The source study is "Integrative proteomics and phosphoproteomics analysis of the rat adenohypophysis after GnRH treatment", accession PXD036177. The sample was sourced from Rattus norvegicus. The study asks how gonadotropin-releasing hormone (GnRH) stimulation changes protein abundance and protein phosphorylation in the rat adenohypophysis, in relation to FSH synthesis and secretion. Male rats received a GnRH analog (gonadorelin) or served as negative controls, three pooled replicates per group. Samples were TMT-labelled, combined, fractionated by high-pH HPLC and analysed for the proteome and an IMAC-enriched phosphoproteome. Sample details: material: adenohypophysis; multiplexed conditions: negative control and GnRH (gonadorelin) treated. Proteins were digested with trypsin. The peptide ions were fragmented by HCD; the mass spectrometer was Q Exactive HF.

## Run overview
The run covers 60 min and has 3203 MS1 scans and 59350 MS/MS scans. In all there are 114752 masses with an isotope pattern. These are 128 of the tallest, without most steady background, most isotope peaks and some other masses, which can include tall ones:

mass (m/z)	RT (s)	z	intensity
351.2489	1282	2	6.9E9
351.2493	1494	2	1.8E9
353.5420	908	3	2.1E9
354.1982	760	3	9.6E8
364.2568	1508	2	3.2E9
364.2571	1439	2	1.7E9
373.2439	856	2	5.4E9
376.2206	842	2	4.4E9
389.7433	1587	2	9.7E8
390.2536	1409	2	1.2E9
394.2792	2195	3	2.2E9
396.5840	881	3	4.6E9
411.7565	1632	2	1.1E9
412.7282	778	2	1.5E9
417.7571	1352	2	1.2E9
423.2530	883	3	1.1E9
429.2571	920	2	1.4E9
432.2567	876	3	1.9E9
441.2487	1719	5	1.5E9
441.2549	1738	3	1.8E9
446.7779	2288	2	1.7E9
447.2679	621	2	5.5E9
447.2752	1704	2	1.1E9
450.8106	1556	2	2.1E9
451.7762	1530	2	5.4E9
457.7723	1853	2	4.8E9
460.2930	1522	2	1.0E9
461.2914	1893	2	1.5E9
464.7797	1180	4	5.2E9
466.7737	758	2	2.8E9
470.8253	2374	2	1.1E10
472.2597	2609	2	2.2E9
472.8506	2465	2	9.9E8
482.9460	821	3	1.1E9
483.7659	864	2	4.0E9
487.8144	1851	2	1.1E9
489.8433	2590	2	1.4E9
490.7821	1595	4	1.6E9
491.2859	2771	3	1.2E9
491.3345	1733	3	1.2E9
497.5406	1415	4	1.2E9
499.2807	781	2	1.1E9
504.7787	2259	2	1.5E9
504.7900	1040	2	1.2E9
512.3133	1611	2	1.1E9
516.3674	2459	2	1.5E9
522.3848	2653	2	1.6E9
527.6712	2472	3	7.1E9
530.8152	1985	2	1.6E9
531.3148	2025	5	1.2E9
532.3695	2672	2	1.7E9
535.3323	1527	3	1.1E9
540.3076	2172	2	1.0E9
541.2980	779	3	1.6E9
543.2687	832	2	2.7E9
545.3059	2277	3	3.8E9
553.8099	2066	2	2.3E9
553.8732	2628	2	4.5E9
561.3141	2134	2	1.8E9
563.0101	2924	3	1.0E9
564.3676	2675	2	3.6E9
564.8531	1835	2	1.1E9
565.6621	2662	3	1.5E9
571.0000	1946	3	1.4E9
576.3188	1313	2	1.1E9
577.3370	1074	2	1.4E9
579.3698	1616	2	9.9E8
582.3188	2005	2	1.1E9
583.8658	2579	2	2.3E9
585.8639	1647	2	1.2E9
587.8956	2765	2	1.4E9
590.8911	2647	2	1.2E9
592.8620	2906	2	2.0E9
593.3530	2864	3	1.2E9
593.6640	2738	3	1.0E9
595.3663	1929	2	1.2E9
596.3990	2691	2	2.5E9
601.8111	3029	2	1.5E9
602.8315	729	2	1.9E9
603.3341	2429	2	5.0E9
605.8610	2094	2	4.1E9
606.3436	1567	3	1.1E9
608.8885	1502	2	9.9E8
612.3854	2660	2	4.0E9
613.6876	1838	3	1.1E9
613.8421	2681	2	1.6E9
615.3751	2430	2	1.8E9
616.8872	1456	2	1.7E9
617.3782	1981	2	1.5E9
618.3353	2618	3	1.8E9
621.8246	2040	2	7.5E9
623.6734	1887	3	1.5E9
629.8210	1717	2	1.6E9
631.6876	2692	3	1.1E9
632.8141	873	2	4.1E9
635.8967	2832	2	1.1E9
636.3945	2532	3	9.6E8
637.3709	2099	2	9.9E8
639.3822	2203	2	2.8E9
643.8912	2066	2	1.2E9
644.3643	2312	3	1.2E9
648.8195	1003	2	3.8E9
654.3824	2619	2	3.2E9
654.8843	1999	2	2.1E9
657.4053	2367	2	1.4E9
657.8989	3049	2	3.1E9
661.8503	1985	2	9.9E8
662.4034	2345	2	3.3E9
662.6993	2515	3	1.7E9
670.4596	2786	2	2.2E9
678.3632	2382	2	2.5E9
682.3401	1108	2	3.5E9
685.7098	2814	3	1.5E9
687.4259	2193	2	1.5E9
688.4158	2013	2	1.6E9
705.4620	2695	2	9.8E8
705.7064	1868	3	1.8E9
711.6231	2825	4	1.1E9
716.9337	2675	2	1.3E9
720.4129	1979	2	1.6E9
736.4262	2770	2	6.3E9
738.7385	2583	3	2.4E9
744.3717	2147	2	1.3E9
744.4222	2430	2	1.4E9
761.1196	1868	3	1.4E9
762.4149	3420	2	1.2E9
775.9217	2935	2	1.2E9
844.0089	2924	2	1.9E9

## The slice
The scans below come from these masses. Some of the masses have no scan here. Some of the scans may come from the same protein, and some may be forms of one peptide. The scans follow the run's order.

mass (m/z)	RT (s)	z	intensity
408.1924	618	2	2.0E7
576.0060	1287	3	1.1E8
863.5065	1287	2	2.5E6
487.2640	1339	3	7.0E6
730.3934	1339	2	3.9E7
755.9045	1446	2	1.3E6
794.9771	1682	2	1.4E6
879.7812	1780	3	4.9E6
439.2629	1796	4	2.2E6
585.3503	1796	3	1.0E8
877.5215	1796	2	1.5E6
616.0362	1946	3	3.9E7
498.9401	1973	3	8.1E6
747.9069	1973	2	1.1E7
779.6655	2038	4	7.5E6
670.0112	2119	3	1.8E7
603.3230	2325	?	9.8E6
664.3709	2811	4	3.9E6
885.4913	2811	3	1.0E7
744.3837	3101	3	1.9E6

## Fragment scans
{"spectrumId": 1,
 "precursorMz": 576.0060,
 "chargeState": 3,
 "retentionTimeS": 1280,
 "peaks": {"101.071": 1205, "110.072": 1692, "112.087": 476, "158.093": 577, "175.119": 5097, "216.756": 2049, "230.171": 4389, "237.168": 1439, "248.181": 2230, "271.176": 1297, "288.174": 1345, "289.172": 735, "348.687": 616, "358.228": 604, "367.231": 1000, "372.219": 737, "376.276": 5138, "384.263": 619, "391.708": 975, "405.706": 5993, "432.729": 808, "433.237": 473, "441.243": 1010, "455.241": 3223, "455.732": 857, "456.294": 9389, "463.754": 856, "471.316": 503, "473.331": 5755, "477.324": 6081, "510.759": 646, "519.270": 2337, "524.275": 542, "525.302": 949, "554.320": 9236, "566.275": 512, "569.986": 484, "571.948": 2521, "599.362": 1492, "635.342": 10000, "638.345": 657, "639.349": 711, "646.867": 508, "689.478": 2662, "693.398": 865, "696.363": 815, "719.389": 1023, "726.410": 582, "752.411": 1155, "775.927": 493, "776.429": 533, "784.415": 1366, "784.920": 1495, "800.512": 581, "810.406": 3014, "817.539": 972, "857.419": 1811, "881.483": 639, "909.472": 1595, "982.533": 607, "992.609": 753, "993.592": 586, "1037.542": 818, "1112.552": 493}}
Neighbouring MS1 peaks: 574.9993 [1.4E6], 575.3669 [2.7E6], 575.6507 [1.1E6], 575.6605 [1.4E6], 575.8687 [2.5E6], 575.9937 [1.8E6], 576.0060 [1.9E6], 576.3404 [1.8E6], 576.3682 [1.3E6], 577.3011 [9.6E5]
Potential peptides:
* (tmt)-HSAGGGNVQIVTK(tmt) (0.99)
Protein: Microtubule-associated protein 2 (Map2, P15146)
Annotation:
376.276 → y1
477.324 → y2
689.478 → y4
817.539 → y5
367.231 → b1
525.302 → b3
639.349 → b5
696.363 → b6
348.687 → b6(2+)
810.406 → b7
405.706 → b7(2+)
909.472 → b8
455.241 → b8(2+)
1037.542 → b9
519.270 → b9(2+)
800.512 → y5-NH3
510.759 → b9-NH3(2+)
881.483 → a8
101.071 → imm Q
110.072 → imm H
230.171 → cleaved tag

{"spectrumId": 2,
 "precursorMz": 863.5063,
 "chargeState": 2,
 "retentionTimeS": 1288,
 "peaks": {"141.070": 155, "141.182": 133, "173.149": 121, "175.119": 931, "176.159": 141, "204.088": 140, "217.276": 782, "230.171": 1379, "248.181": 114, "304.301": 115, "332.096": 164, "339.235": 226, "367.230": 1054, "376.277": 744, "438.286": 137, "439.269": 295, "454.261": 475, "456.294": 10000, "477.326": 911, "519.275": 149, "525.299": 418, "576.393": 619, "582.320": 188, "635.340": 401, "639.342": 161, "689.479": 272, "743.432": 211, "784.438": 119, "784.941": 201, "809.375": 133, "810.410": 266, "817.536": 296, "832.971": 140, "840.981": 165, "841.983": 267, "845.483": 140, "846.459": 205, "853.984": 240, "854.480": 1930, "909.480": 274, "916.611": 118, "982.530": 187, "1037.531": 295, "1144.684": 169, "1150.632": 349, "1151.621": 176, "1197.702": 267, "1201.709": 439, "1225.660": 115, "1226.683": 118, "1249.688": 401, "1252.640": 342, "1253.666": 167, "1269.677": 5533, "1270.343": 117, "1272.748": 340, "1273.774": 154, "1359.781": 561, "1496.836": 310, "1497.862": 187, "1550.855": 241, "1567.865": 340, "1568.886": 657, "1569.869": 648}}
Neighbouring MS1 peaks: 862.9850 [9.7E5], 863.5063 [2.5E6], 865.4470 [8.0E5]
Same neutral mass as scan 1, in a different charge state and at about the same time. The peaks in common include scan 1's b7, b8, b9, b9(2+), y1, y2, y4 and y5.
Potential peptides:
* (tmt)-HSAGGGNVQIVTK(tmt) (0.99)
Protein: Microtubule-associated protein 2 (Map2, P15146)
Annotation:
376.277 → y1
477.326 → y2
576.393 → y3
689.479 → y4
817.536 → y5
916.611 → y6
1144.684 → y9
1201.709 → y10
1272.748 → y11
1359.781 → y12
367.230 → b1
454.261 → b2
525.299 → b3
582.320 → b4
639.342 → b5
810.410 → b7
909.480 → b8
1037.531 → b9
519.275 → b9(2+)
1150.632 → b10
1249.688 → b11
339.235 → a1
230.171 → cleaved tag

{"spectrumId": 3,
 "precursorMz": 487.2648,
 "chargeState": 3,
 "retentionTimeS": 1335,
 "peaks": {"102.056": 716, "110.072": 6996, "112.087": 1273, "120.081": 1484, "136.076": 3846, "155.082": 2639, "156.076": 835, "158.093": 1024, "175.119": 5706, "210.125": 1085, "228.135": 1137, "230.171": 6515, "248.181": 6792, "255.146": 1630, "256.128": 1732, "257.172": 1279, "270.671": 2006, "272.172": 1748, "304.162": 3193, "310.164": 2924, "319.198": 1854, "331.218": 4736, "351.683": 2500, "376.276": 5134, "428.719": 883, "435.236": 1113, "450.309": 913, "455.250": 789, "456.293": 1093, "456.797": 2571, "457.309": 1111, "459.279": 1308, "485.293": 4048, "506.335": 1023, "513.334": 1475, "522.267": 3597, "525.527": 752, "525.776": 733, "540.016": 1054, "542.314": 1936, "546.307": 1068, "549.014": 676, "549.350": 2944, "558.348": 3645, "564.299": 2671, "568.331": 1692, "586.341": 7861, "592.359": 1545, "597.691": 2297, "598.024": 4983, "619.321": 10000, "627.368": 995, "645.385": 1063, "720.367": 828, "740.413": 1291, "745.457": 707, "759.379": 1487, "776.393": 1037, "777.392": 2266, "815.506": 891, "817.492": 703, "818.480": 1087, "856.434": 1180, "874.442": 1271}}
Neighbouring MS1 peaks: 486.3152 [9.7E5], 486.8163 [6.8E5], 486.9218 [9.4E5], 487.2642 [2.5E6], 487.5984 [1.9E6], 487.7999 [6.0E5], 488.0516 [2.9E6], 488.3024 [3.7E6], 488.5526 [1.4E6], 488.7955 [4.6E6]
Potential peptides:
* (tmt)-TPGTPGTPSYPR (0.99)
Protein: Microtubule-associated protein 2 (Map2, P15146)
Annotation:
175.119 → y1
272.172 → y2
435.236 → y3
522.267 → y4
619.321 → y5
310.164 → y5(2+)
720.367 → y6
777.392 → y7
874.442 → y8
331.218 → b1
485.293 → b3
586.341 → b4
740.413 → b6
158.093 → y1-NH3
255.146 → y2-NH3
351.683 → y6-H2O(2+)
759.379 → y7-H2O
856.434 → y8-H2O
428.719 → y8-H2O(2+)
568.331 → b4-H2O
558.348 → a4
155.082 → internal-PG
256.128 → internal-PGT
112.087 → imm R-NH3
136.076 → imm Y
230.171 → cleaved tag

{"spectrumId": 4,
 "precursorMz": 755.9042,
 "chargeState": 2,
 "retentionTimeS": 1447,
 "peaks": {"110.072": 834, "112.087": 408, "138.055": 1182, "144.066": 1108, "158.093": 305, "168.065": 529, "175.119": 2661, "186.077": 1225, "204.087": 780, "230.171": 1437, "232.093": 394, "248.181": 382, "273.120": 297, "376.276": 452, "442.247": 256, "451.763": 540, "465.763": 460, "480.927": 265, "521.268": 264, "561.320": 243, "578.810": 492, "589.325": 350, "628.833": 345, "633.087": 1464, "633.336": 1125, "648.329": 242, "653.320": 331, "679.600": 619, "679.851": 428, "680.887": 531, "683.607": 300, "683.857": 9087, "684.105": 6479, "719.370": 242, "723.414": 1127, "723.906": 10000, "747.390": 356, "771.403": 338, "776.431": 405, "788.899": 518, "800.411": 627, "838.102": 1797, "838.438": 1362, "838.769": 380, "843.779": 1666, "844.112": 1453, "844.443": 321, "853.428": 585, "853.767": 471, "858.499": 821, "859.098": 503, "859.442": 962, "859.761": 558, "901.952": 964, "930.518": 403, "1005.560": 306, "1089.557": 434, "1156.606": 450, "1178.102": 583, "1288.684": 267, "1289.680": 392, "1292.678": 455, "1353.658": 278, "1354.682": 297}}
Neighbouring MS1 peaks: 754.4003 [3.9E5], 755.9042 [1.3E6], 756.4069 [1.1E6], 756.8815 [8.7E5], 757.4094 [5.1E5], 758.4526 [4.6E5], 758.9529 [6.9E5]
Potential peptides:
* (tmt)-M(ox)EFPEQQK(tmt) (0.55)
Protein: Microtubule-associated protein 2 (Map2, P15146), if the peptide is right
Annotation:
376.276 → y1
858.499 → y5
1005.560 → y6
653.320 → b3
442.247 → b2-CH4SO
723.906 → p-CH4SO(2+)
747.390 → p-NH3(2+)
230.171 → cleaved tag

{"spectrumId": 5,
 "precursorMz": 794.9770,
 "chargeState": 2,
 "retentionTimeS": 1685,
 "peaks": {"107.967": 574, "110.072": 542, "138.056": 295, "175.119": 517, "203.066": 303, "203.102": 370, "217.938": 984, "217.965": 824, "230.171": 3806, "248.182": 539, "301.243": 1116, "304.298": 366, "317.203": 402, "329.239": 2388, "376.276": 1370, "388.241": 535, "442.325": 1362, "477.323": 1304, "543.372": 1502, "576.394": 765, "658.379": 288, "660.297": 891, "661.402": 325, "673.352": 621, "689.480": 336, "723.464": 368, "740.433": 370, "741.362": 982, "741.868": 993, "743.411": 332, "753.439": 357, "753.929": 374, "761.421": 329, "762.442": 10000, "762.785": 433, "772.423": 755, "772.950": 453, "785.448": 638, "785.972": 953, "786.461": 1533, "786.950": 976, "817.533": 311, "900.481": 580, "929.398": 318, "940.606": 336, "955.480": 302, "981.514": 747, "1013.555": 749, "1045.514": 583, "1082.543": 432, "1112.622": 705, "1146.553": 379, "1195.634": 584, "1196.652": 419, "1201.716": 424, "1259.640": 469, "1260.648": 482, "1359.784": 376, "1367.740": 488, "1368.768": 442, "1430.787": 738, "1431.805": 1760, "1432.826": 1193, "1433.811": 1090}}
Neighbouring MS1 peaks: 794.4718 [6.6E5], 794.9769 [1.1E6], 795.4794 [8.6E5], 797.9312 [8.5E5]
Compared with scan 1, this peptide measures about 137.06 Da lighter. Recurring here: that scan's y1, y2, y4 and y5. Shifted by that mass: that scan's b3 to 388.241 (b2 here), b7 to 673.352 (b6 here), b8 to 772.423 (b7 here), b9 to 900.481 (b8 here).
Potential peptides:
* (tmt)-SAGGGNVQIVTK(tmt) (0.99)
Protein: Microtubule-associated protein 2 (Map2, P15146)
Annotation:
376.276 → y1
477.323 → y2
576.394 → y3
689.480 → y4
817.533 → y5
1201.716 → y10
317.203 → b1
388.241 → b2
673.352 → b6
772.423 → b7
900.481 → b8
1013.555 → b9
1112.622 → b10
1196.652 → b11-NH3
785.972 → p-H2O(2+)
786.461 → p-NH3(2+)
230.171 → cleaved tag

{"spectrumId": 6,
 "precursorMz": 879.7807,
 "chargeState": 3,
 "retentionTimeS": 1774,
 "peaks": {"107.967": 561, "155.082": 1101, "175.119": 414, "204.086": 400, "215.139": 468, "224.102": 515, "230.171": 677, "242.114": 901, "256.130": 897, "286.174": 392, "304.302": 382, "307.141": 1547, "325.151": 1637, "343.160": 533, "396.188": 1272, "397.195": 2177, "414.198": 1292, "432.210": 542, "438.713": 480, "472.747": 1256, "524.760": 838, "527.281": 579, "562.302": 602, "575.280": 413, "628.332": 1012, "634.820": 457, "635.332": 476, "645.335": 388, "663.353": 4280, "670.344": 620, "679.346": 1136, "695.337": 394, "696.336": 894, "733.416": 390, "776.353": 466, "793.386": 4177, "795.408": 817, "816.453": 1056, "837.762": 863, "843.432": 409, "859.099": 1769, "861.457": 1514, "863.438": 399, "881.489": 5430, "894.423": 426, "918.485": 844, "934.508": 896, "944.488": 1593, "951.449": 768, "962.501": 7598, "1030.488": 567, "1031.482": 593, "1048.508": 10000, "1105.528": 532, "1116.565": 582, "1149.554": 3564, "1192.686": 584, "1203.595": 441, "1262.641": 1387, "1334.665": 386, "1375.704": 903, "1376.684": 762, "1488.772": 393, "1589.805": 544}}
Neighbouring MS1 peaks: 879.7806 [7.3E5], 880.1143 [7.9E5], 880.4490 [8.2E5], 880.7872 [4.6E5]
Potential peptides:
* (tmt)-SGTSTPTTPGSTAITPGTPPSYSSR (0.99)
Protein: Microtubule-associated protein 2 (Map2, P15146)
Annotation:
175.119 → y1
696.336 → y6
793.386 → y7
397.195 → y7(2+)
894.423 → y8
951.449 → y9
1048.508 → y10
524.760 → y10(2+)
1149.554 → y11
575.280 → y11(2+)
1262.641 → y12
562.302 → b4
663.353 → b5
861.457 → b7
962.501 → b8
1116.565 → b10
1203.595 → b11
1375.704 → b13
1488.772 → b14
1589.805 → b15
776.353 → y7-NH3
438.713 → y8-H2O(2+)
1030.488 → y10-H2O
1031.482 → y10-NH3
645.335 → b5-H2O
843.432 → b7-H2O
944.488 → b8-H2O
934.508 → a8
155.082 → internal-PG
215.139 → internal-IT
224.102 → internal-PGS-H2O
242.114 → internal-PGS
256.130 → internal-TPG
286.174 → internal-TAI
343.160 → internal-TPGS
414.198 → internal-PGSTA
527.281 → internal-PGSTAI
230.171 → cleaved tag

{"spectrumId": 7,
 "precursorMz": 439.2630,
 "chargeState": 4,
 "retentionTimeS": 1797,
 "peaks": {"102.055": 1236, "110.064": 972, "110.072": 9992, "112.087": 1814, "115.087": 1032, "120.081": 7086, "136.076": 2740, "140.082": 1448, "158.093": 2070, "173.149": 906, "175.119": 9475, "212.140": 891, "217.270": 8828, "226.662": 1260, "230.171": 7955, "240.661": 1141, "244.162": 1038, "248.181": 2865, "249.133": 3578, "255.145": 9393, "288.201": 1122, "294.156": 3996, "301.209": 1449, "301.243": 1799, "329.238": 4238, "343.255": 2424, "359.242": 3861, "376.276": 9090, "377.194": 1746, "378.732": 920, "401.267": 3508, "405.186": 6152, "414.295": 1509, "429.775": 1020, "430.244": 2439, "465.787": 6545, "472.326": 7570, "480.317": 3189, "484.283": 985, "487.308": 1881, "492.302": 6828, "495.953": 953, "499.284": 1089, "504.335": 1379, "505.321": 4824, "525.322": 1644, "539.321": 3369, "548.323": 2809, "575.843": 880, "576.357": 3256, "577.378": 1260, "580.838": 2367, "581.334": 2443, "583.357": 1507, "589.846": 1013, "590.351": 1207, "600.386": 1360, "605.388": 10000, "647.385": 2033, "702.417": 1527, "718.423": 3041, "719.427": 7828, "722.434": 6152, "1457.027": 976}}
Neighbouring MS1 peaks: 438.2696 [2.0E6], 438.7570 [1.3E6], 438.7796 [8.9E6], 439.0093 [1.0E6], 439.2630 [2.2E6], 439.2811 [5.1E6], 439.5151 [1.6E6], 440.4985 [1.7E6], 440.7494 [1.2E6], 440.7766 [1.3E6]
Potential peptides:
* (tmt)-VK(tmt)DEFTAEK(tmt) (0.99)
Protein: Microtubule-associated protein 2 (Map2, P15146)
Annotation:
376.276 → y1
505.321 → y2
576.357 → y3
329.238 → b1
401.267 → b3(2+)
465.787 → b4(2+)
539.321 → b5(2+)
589.846 → b6(2+)
487.308 → y2-H2O
580.838 → b6-H2O(2+)
581.334 → b6-NH3(2+)
301.243 → a1
102.055 → imm E
120.081 → imm F
230.171 → cleaved tag
590.351 → b6(2+) M+1

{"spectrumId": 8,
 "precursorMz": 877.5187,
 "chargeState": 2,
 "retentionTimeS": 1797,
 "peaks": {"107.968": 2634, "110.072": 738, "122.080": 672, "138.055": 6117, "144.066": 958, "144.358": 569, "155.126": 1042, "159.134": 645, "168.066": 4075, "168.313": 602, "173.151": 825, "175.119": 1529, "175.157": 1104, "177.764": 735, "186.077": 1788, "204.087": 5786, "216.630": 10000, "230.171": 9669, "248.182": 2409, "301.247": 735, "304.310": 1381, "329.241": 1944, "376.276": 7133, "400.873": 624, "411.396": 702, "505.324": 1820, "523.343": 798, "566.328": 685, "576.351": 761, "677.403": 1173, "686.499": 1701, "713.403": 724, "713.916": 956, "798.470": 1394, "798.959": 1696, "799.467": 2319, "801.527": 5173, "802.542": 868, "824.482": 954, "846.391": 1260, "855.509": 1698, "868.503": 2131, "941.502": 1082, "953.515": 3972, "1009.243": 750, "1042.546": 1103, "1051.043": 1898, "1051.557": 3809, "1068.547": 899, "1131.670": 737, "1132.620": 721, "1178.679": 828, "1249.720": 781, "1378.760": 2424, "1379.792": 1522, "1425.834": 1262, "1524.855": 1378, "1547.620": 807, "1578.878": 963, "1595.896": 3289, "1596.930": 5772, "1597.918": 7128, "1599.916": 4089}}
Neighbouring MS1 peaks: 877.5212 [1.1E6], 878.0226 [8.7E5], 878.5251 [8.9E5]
The same neutral mass as scan 7, at another charge and at about the same time. The peaks in common include scan 7's b1, y1, y2 and y3.
Potential peptides:
* (tmt)-VK(tmt)DEFTAEK(tmt) (0.99)
Protein: Microtubule-associated protein 2 (Map2, P15146)
Annotation:
376.276 → y1
505.324 → y2
576.351 → y3
677.403 → y4
824.482 → y5
953.515 → y6
1068.547 → y7
713.403 → y8(2+)
329.241 → b1
686.499 → b2
801.527 → b3
1178.679 → b6
1249.720 → b7
1378.760 → b8
301.247 → a1
868.503 → p-H2O(2+)
230.171 → cleaved tag

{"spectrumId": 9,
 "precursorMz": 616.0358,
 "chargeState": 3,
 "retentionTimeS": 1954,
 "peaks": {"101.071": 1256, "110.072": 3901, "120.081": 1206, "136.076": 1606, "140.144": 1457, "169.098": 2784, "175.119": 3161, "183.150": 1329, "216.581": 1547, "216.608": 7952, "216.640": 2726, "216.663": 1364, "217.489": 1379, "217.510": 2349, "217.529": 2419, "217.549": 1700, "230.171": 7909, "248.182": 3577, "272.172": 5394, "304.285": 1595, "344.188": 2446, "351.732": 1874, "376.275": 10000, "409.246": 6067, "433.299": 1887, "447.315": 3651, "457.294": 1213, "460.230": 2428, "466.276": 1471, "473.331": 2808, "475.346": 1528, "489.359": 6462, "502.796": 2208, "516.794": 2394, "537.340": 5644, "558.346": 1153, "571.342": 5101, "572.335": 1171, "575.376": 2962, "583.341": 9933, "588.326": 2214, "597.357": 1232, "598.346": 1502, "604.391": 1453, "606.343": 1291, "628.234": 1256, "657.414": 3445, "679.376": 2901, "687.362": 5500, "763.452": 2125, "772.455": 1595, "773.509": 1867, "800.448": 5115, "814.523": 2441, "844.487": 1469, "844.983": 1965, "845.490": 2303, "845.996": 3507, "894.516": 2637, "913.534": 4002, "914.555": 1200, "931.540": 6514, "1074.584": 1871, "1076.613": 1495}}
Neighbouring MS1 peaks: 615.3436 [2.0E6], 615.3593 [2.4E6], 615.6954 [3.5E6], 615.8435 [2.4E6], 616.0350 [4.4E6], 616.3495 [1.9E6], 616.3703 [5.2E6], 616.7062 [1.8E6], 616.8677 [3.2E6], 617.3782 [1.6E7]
Potential peptides:
* (tmt)-K(tmt)DDQSPLDIK(tmt) (0.99)
Protein: Microtubule-associated protein 2 (Map2, P15146)
Annotation:
376.275 → y1
489.359 → y2
604.391 → y3
814.523 → y5
351.732 → b2(2+)
409.246 → b3(2+)
516.794 → b5(2+)
679.376 → b8(2+)
800.448 → b3-NH3
101.071 → imm Q
230.171 → cleaved tag

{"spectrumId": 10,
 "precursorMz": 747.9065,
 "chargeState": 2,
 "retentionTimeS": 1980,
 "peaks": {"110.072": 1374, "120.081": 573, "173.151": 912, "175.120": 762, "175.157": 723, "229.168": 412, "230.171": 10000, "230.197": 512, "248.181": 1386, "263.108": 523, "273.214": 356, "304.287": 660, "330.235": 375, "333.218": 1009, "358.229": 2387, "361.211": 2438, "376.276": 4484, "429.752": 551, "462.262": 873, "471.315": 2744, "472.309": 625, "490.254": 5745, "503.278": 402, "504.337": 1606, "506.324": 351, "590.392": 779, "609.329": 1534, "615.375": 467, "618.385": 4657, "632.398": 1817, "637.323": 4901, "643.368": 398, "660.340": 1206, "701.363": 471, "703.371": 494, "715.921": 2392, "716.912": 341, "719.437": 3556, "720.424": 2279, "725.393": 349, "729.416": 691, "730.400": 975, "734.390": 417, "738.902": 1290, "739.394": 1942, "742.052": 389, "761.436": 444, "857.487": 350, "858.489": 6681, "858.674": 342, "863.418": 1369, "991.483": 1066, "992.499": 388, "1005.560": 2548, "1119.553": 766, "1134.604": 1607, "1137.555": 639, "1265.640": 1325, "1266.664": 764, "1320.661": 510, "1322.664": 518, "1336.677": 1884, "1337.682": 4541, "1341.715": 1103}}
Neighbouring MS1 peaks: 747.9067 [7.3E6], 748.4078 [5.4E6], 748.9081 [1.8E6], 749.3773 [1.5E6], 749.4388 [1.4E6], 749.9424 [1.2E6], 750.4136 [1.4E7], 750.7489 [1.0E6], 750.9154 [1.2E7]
Potential peptides:
* (tmt)-MEFPEQQK(tmt) (0.99)
Protein: Microtubule-associated protein 2 (Map2, P15146)
Annotation:
376.276 → y1
504.337 → y2
632.398 → y3
761.436 → y4
858.489 → y5
429.752 → y5(2+)
1005.560 → y6
503.278 → y6(2+)
1134.604 → y7
361.211 → b1
490.254 → b2
637.323 → b3
863.418 → b5
991.483 → b6
333.218 → a1
462.262 → a2
609.329 → a3
738.902 → p-H2O(2+)
739.394 → p-NH3(2+)
120.081 → imm F
230.171 → cleaved tag

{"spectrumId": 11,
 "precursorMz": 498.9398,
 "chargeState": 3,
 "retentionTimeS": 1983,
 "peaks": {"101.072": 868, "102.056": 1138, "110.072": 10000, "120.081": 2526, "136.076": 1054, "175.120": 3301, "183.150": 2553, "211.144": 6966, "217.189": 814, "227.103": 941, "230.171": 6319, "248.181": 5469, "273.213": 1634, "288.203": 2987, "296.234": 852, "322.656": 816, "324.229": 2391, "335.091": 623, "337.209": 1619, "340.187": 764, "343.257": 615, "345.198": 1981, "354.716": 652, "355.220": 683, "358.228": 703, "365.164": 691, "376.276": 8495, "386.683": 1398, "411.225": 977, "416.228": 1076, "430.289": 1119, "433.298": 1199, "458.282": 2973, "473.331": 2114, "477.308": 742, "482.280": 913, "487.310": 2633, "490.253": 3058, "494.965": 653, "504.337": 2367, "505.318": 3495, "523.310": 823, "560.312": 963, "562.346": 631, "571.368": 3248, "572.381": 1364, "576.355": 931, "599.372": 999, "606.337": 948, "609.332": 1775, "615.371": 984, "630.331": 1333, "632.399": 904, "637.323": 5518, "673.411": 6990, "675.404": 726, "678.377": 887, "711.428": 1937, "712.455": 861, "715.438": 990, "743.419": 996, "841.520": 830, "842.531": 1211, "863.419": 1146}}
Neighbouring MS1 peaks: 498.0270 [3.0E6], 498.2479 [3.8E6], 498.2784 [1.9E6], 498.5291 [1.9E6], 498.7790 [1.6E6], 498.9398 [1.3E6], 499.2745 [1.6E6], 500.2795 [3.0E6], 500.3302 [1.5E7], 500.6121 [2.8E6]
The same neutral mass as scan 10, in a different charge state and at about the same time. Shared peaks include that scan's b2, b3, b5, y1, y2 and y3.
Potential peptides:
* (tmt)-MEFPEQQK(tmt) (0.98)
Protein: Microtubule-associated protein 2 (Map2, P15146)
Annotation:
376.276 → y1
504.337 → y2
632.399 → y3
490.253 → b2
637.323 → b3
863.419 → b5
487.310 → y2-NH3
615.371 → y3-NH3
743.419 → y4-H2O
609.332 → a3
101.072 → imm Q
102.056 → imm E
120.081 → imm F
230.171 → cleaved tag

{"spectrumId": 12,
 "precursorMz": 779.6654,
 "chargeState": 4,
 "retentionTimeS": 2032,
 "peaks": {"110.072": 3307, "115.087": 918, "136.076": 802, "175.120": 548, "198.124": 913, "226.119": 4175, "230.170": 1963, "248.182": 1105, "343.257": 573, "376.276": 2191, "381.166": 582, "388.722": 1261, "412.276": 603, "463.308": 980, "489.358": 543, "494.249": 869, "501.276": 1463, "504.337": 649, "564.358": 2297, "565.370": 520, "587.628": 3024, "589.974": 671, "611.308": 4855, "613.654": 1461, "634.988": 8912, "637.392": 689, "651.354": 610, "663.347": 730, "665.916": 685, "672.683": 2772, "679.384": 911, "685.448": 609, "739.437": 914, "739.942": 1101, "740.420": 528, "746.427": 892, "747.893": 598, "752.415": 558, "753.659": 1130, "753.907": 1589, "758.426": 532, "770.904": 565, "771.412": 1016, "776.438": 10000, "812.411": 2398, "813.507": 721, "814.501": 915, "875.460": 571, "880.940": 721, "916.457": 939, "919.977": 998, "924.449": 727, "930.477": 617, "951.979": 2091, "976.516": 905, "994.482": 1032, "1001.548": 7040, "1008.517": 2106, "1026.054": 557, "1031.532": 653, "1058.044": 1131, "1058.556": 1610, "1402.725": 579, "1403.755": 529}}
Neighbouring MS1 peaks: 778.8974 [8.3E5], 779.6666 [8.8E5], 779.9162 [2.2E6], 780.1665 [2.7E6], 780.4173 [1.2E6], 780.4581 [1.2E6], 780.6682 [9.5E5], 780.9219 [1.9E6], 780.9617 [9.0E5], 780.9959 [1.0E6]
Potential peptides:
* (tmt)-M(ox)QSK(tmt)PGEDFEHAALVPQPDTSK(tmt) (0.99)
Protein: Microtubule-associated protein 2 (Map2, P15146)
Annotation:
376.276 → y1
463.308 → y2
564.358 → y3
679.384 → y4
776.438 → y5
388.722 → y5(2+)
1001.548 → y7
501.276 → y7(2+)
747.893 → b9(2+)
812.411 → b10(2+)
880.940 → b11(2+)
587.628 → b11(3+)
916.457 → b12(2+)
611.308 → b12(3+)
951.979 → b13(2+)
634.988 → b13(3+)
1008.517 → b14(2+)
672.683 → b14(3+)
1058.044 → b15(2+)
758.426 → y5-H2O
198.124 → internal-PQ-CO
226.119 → internal-PQ
110.072 → imm H
230.170 → cleaved tag

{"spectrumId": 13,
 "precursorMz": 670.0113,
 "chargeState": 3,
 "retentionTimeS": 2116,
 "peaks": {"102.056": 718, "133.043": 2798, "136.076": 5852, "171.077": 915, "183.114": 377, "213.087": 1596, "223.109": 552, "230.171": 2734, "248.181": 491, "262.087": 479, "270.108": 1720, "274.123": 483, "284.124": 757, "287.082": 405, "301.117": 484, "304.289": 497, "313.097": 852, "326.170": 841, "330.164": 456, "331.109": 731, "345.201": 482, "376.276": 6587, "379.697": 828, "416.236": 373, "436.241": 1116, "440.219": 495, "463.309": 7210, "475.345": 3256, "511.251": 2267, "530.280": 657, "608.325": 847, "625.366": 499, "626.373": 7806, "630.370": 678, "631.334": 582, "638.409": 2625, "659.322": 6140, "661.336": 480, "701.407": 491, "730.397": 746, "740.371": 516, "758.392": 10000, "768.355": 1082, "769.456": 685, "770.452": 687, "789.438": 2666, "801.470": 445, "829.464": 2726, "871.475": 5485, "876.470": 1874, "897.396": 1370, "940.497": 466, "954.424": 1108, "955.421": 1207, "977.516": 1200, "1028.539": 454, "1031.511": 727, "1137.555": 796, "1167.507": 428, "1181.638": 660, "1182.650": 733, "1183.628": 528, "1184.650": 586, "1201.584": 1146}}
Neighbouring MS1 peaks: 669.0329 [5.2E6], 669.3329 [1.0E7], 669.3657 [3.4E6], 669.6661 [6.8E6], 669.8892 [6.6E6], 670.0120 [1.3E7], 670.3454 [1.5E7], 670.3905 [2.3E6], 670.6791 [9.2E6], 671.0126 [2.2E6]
Potential peptides:
* (tmt)-ADNEVIC(cam)TSYYSK(tmt) (0.99)
Protein: Basement membrane-specific heparan sulfate proteoglycan core protein (Lama1, D4A409)
Annotation:
376.276 → y1
463.309 → y2
626.373 → y3
789.438 → y4
876.470 → y5
977.516 → y6
1137.555 → y7
416.236 → b2
530.280 → b3
659.322 → b4
758.392 → b5
871.475 → b6
1031.511 → b7
1201.584 → b9-H2O
730.397 → a5
262.087 → internal-C(cam)T
274.123 → internal-IC(cam)
102.056 → imm E
133.043 → imm C(cam)
136.076 → imm Y
230.171 → cleaved tag

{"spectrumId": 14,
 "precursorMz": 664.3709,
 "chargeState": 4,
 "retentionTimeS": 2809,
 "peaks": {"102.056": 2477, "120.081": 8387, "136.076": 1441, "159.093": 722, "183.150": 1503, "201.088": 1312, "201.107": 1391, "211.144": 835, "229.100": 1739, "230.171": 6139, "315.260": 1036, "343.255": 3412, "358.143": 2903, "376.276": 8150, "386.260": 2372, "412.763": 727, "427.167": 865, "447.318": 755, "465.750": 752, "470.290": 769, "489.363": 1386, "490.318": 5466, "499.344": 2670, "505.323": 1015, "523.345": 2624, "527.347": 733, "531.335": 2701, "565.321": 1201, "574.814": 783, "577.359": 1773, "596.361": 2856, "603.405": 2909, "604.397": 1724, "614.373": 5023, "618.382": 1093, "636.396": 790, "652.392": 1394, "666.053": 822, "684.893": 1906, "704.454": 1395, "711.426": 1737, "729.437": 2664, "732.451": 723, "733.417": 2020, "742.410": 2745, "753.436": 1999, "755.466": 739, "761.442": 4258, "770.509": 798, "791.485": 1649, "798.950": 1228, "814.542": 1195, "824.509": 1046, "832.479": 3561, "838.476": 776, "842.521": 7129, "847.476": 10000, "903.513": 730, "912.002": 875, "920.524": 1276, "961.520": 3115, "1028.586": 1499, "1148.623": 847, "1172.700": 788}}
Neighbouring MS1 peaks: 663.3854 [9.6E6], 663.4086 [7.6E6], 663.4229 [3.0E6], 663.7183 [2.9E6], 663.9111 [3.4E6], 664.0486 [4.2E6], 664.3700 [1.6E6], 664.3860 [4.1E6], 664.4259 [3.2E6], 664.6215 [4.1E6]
Potential peptides:
* (tmt)-LPSSFAEPLDK(tmt)EETEFK(tmt) (0.99)
Protein: Microtubule-associated protein 2 (Map2, P15146)
Annotation:
376.276 → y1
523.345 → y2
652.392 → y3
753.436 → y4
684.893 → y7(2+)
742.410 → y8(2+)
798.950 → y9(2+)
847.476 → y10(2+)
565.321 → y10(3+)
912.002 → y11(2+)
343.255 → b1
614.373 → b4
761.442 → b5
832.479 → b6
961.520 → b7
838.476 → y10-H2O(2+)
596.361 → b4-H2O
315.260 → a1
499.344 → a3
183.150 → internal-PL-CO
201.088 → internal-AE
211.144 → internal-PL
102.056 → imm E
120.081 → imm F
230.171 → cleaved tag

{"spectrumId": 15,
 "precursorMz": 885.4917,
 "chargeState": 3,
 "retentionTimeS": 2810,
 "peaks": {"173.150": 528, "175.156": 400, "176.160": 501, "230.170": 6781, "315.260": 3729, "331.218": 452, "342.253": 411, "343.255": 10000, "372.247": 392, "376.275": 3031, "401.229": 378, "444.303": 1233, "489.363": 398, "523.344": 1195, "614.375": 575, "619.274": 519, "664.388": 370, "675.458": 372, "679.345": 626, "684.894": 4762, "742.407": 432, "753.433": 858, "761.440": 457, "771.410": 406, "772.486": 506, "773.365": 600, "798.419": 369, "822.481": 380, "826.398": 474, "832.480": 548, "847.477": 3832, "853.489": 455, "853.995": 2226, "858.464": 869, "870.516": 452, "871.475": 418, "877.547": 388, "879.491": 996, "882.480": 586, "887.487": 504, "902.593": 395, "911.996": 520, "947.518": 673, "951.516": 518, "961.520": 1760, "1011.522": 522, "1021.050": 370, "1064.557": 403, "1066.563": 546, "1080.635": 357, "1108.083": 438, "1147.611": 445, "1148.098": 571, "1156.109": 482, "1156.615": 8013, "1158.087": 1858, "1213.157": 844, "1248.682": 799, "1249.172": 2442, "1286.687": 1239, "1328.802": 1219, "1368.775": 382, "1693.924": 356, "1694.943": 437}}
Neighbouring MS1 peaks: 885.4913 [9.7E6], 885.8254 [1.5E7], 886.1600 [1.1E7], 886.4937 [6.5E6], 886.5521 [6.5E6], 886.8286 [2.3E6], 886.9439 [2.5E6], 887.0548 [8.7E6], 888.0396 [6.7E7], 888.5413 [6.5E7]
Same neutral mass as scan 14, in a different charge state and at about the same time. Shared peaks include that scan's b7, y1, y2, y4, y7(2+), y8(2+), y10(2+) and y11(2+).
Potential peptides:
* (tmt)-LPSSFAEPLDK(tmt)EETEFK(tmt) (0.99)
Protein: Microtubule-associated protein 2 (Map2, P15146)
Annotation:
376.275 → y1
523.344 → y2
753.433 → y4
882.480 → y5
1011.522 → y6
1368.775 → y7
684.894 → y7(2+)
742.407 → y8(2+)
1693.924 → y10
847.477 → y10(2+)
911.996 → y11(2+)
947.518 → y12(2+)
1021.050 → y13(2+)
1064.557 → y14(2+)
1108.083 → y15(2+)
1156.615 → y16(2+)
771.410 → y16(3+)
343.255 → b1
614.375 → b4
761.440 → b5
832.480 → b6
961.520 → b7
1286.687 → b10
822.481 → b11(2+)
951.516 → b13(2+)
1066.563 → b15(2+)
1147.611 → y16-H2O(2+)
1148.098 → y16-NH3(2+)
315.260 → a1
879.491 → p-H2O(3+)
619.274 → internal-PSSFAE
230.170 → cleaved tag

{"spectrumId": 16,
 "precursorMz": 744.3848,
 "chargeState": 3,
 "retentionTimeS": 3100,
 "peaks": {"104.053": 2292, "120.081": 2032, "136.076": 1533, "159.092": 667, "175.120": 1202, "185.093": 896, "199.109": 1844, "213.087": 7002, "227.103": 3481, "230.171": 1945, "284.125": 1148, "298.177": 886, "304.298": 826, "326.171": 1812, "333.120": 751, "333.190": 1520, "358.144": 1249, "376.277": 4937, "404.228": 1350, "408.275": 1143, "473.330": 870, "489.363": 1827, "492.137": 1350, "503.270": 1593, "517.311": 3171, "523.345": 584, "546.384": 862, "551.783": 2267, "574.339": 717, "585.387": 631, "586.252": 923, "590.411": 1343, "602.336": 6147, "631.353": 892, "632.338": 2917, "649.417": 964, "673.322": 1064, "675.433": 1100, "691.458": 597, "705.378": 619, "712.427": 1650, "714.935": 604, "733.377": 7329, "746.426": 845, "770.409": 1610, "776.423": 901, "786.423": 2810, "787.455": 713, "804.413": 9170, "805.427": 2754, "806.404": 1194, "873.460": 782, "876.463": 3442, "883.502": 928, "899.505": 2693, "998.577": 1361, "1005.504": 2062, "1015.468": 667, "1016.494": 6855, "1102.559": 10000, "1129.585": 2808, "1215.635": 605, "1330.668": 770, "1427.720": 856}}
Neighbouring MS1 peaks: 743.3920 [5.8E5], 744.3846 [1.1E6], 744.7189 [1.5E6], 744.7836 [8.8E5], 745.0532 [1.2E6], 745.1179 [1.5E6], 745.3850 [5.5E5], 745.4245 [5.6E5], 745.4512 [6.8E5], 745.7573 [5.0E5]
Potential peptides:
* (tmt)-N(deam)GTVMAPDLPEMLDLAGTR (0.95)
Protein: Microtubule-associated protein 2 (Map2, P15146)
Annotation:
175.120 → y1
333.190 → y3
404.228 → y4
517.311 → y5
632.338 → y6
876.463 → y8
1005.504 → y9
1102.559 → y10
551.783 → y10(2+)
1215.635 → y11
1330.668 → y12
1427.720 → y13
503.270 → b3
602.336 → b4
733.377 → b5
804.413 → b6
1016.494 → b8
1129.585 → b9
806.404 → y15-H2O(2+)
574.339 → a4
705.378 → a5
776.423 → a6
185.093 → internal-PD-CO
199.109 → internal-PE-CO
213.087 → internal-PD
227.103 → internal-PE
284.125 → internal-APD
326.171 → internal-PDL
358.144 → internal-PEM
586.252 → internal-PEMLD
104.053 → imm M
230.171 → cleaved tag

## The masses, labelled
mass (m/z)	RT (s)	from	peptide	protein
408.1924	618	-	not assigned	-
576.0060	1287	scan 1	(tmt)-HSAGGGNVQIVTK(tmt)	Map2
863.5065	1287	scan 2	(tmt)-HSAGGGNVQIVTK(tmt)	Map2
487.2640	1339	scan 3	(tmt)-TPGTPGTPSYPR	Map2
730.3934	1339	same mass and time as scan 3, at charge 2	(tmt)-TPGTPGTPSYPR	Map2
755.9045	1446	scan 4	(tmt)-M(ox)EFPEQQK(tmt) (uncertain)	Map2, if the peptide is right
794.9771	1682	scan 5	(tmt)-SAGGGNVQIVTK(tmt)	Map2
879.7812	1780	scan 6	(tmt)-SGTSTPTTPGSTAITPGTPPSYSSR	Map2
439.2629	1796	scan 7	(tmt)-VK(tmt)DEFTAEK(tmt)	Map2
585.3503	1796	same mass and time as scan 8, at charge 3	(tmt)-VK(tmt)DEFTAEK(tmt)	Map2
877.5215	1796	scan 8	(tmt)-VK(tmt)DEFTAEK(tmt)	Map2
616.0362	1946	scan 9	(tmt)-K(tmt)DDQSPLDIK(tmt)	Map2
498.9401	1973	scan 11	(tmt)-MEFPEQQK(tmt)	Map2
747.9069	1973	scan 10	(tmt)-MEFPEQQK(tmt)	Map2
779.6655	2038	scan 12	(tmt)-M(ox)QSK(tmt)PGEDFEHAALVPQPDTSK(tmt)	Map2
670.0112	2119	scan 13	(tmt)-ADNEVIC(cam)TSYYSK(tmt)	Lama1
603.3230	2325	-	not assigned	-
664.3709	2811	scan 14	(tmt)-LPSSFAEPLDK(tmt)EETEFK(tmt)	Map2
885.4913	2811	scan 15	(tmt)-LPSSFAEPLDK(tmt)EETEFK(tmt)	Map2
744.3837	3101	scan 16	(tmt)-N(deam)GTVMAPDLPEMLDLAGTR	Map2

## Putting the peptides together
- Scans 1, 2, 3, 5, 6, 7, 8, 9, 10, 11, 12, 14, 15 and 16: 10 peptides of Microtubule-associated protein 2 (Map2, P15146). These scans cover residues 159-205, 802-820, 928-936, 1047-1056, 1594-1630 and 1719-1731 of its 1861 residues. Scan 4 may belong here too.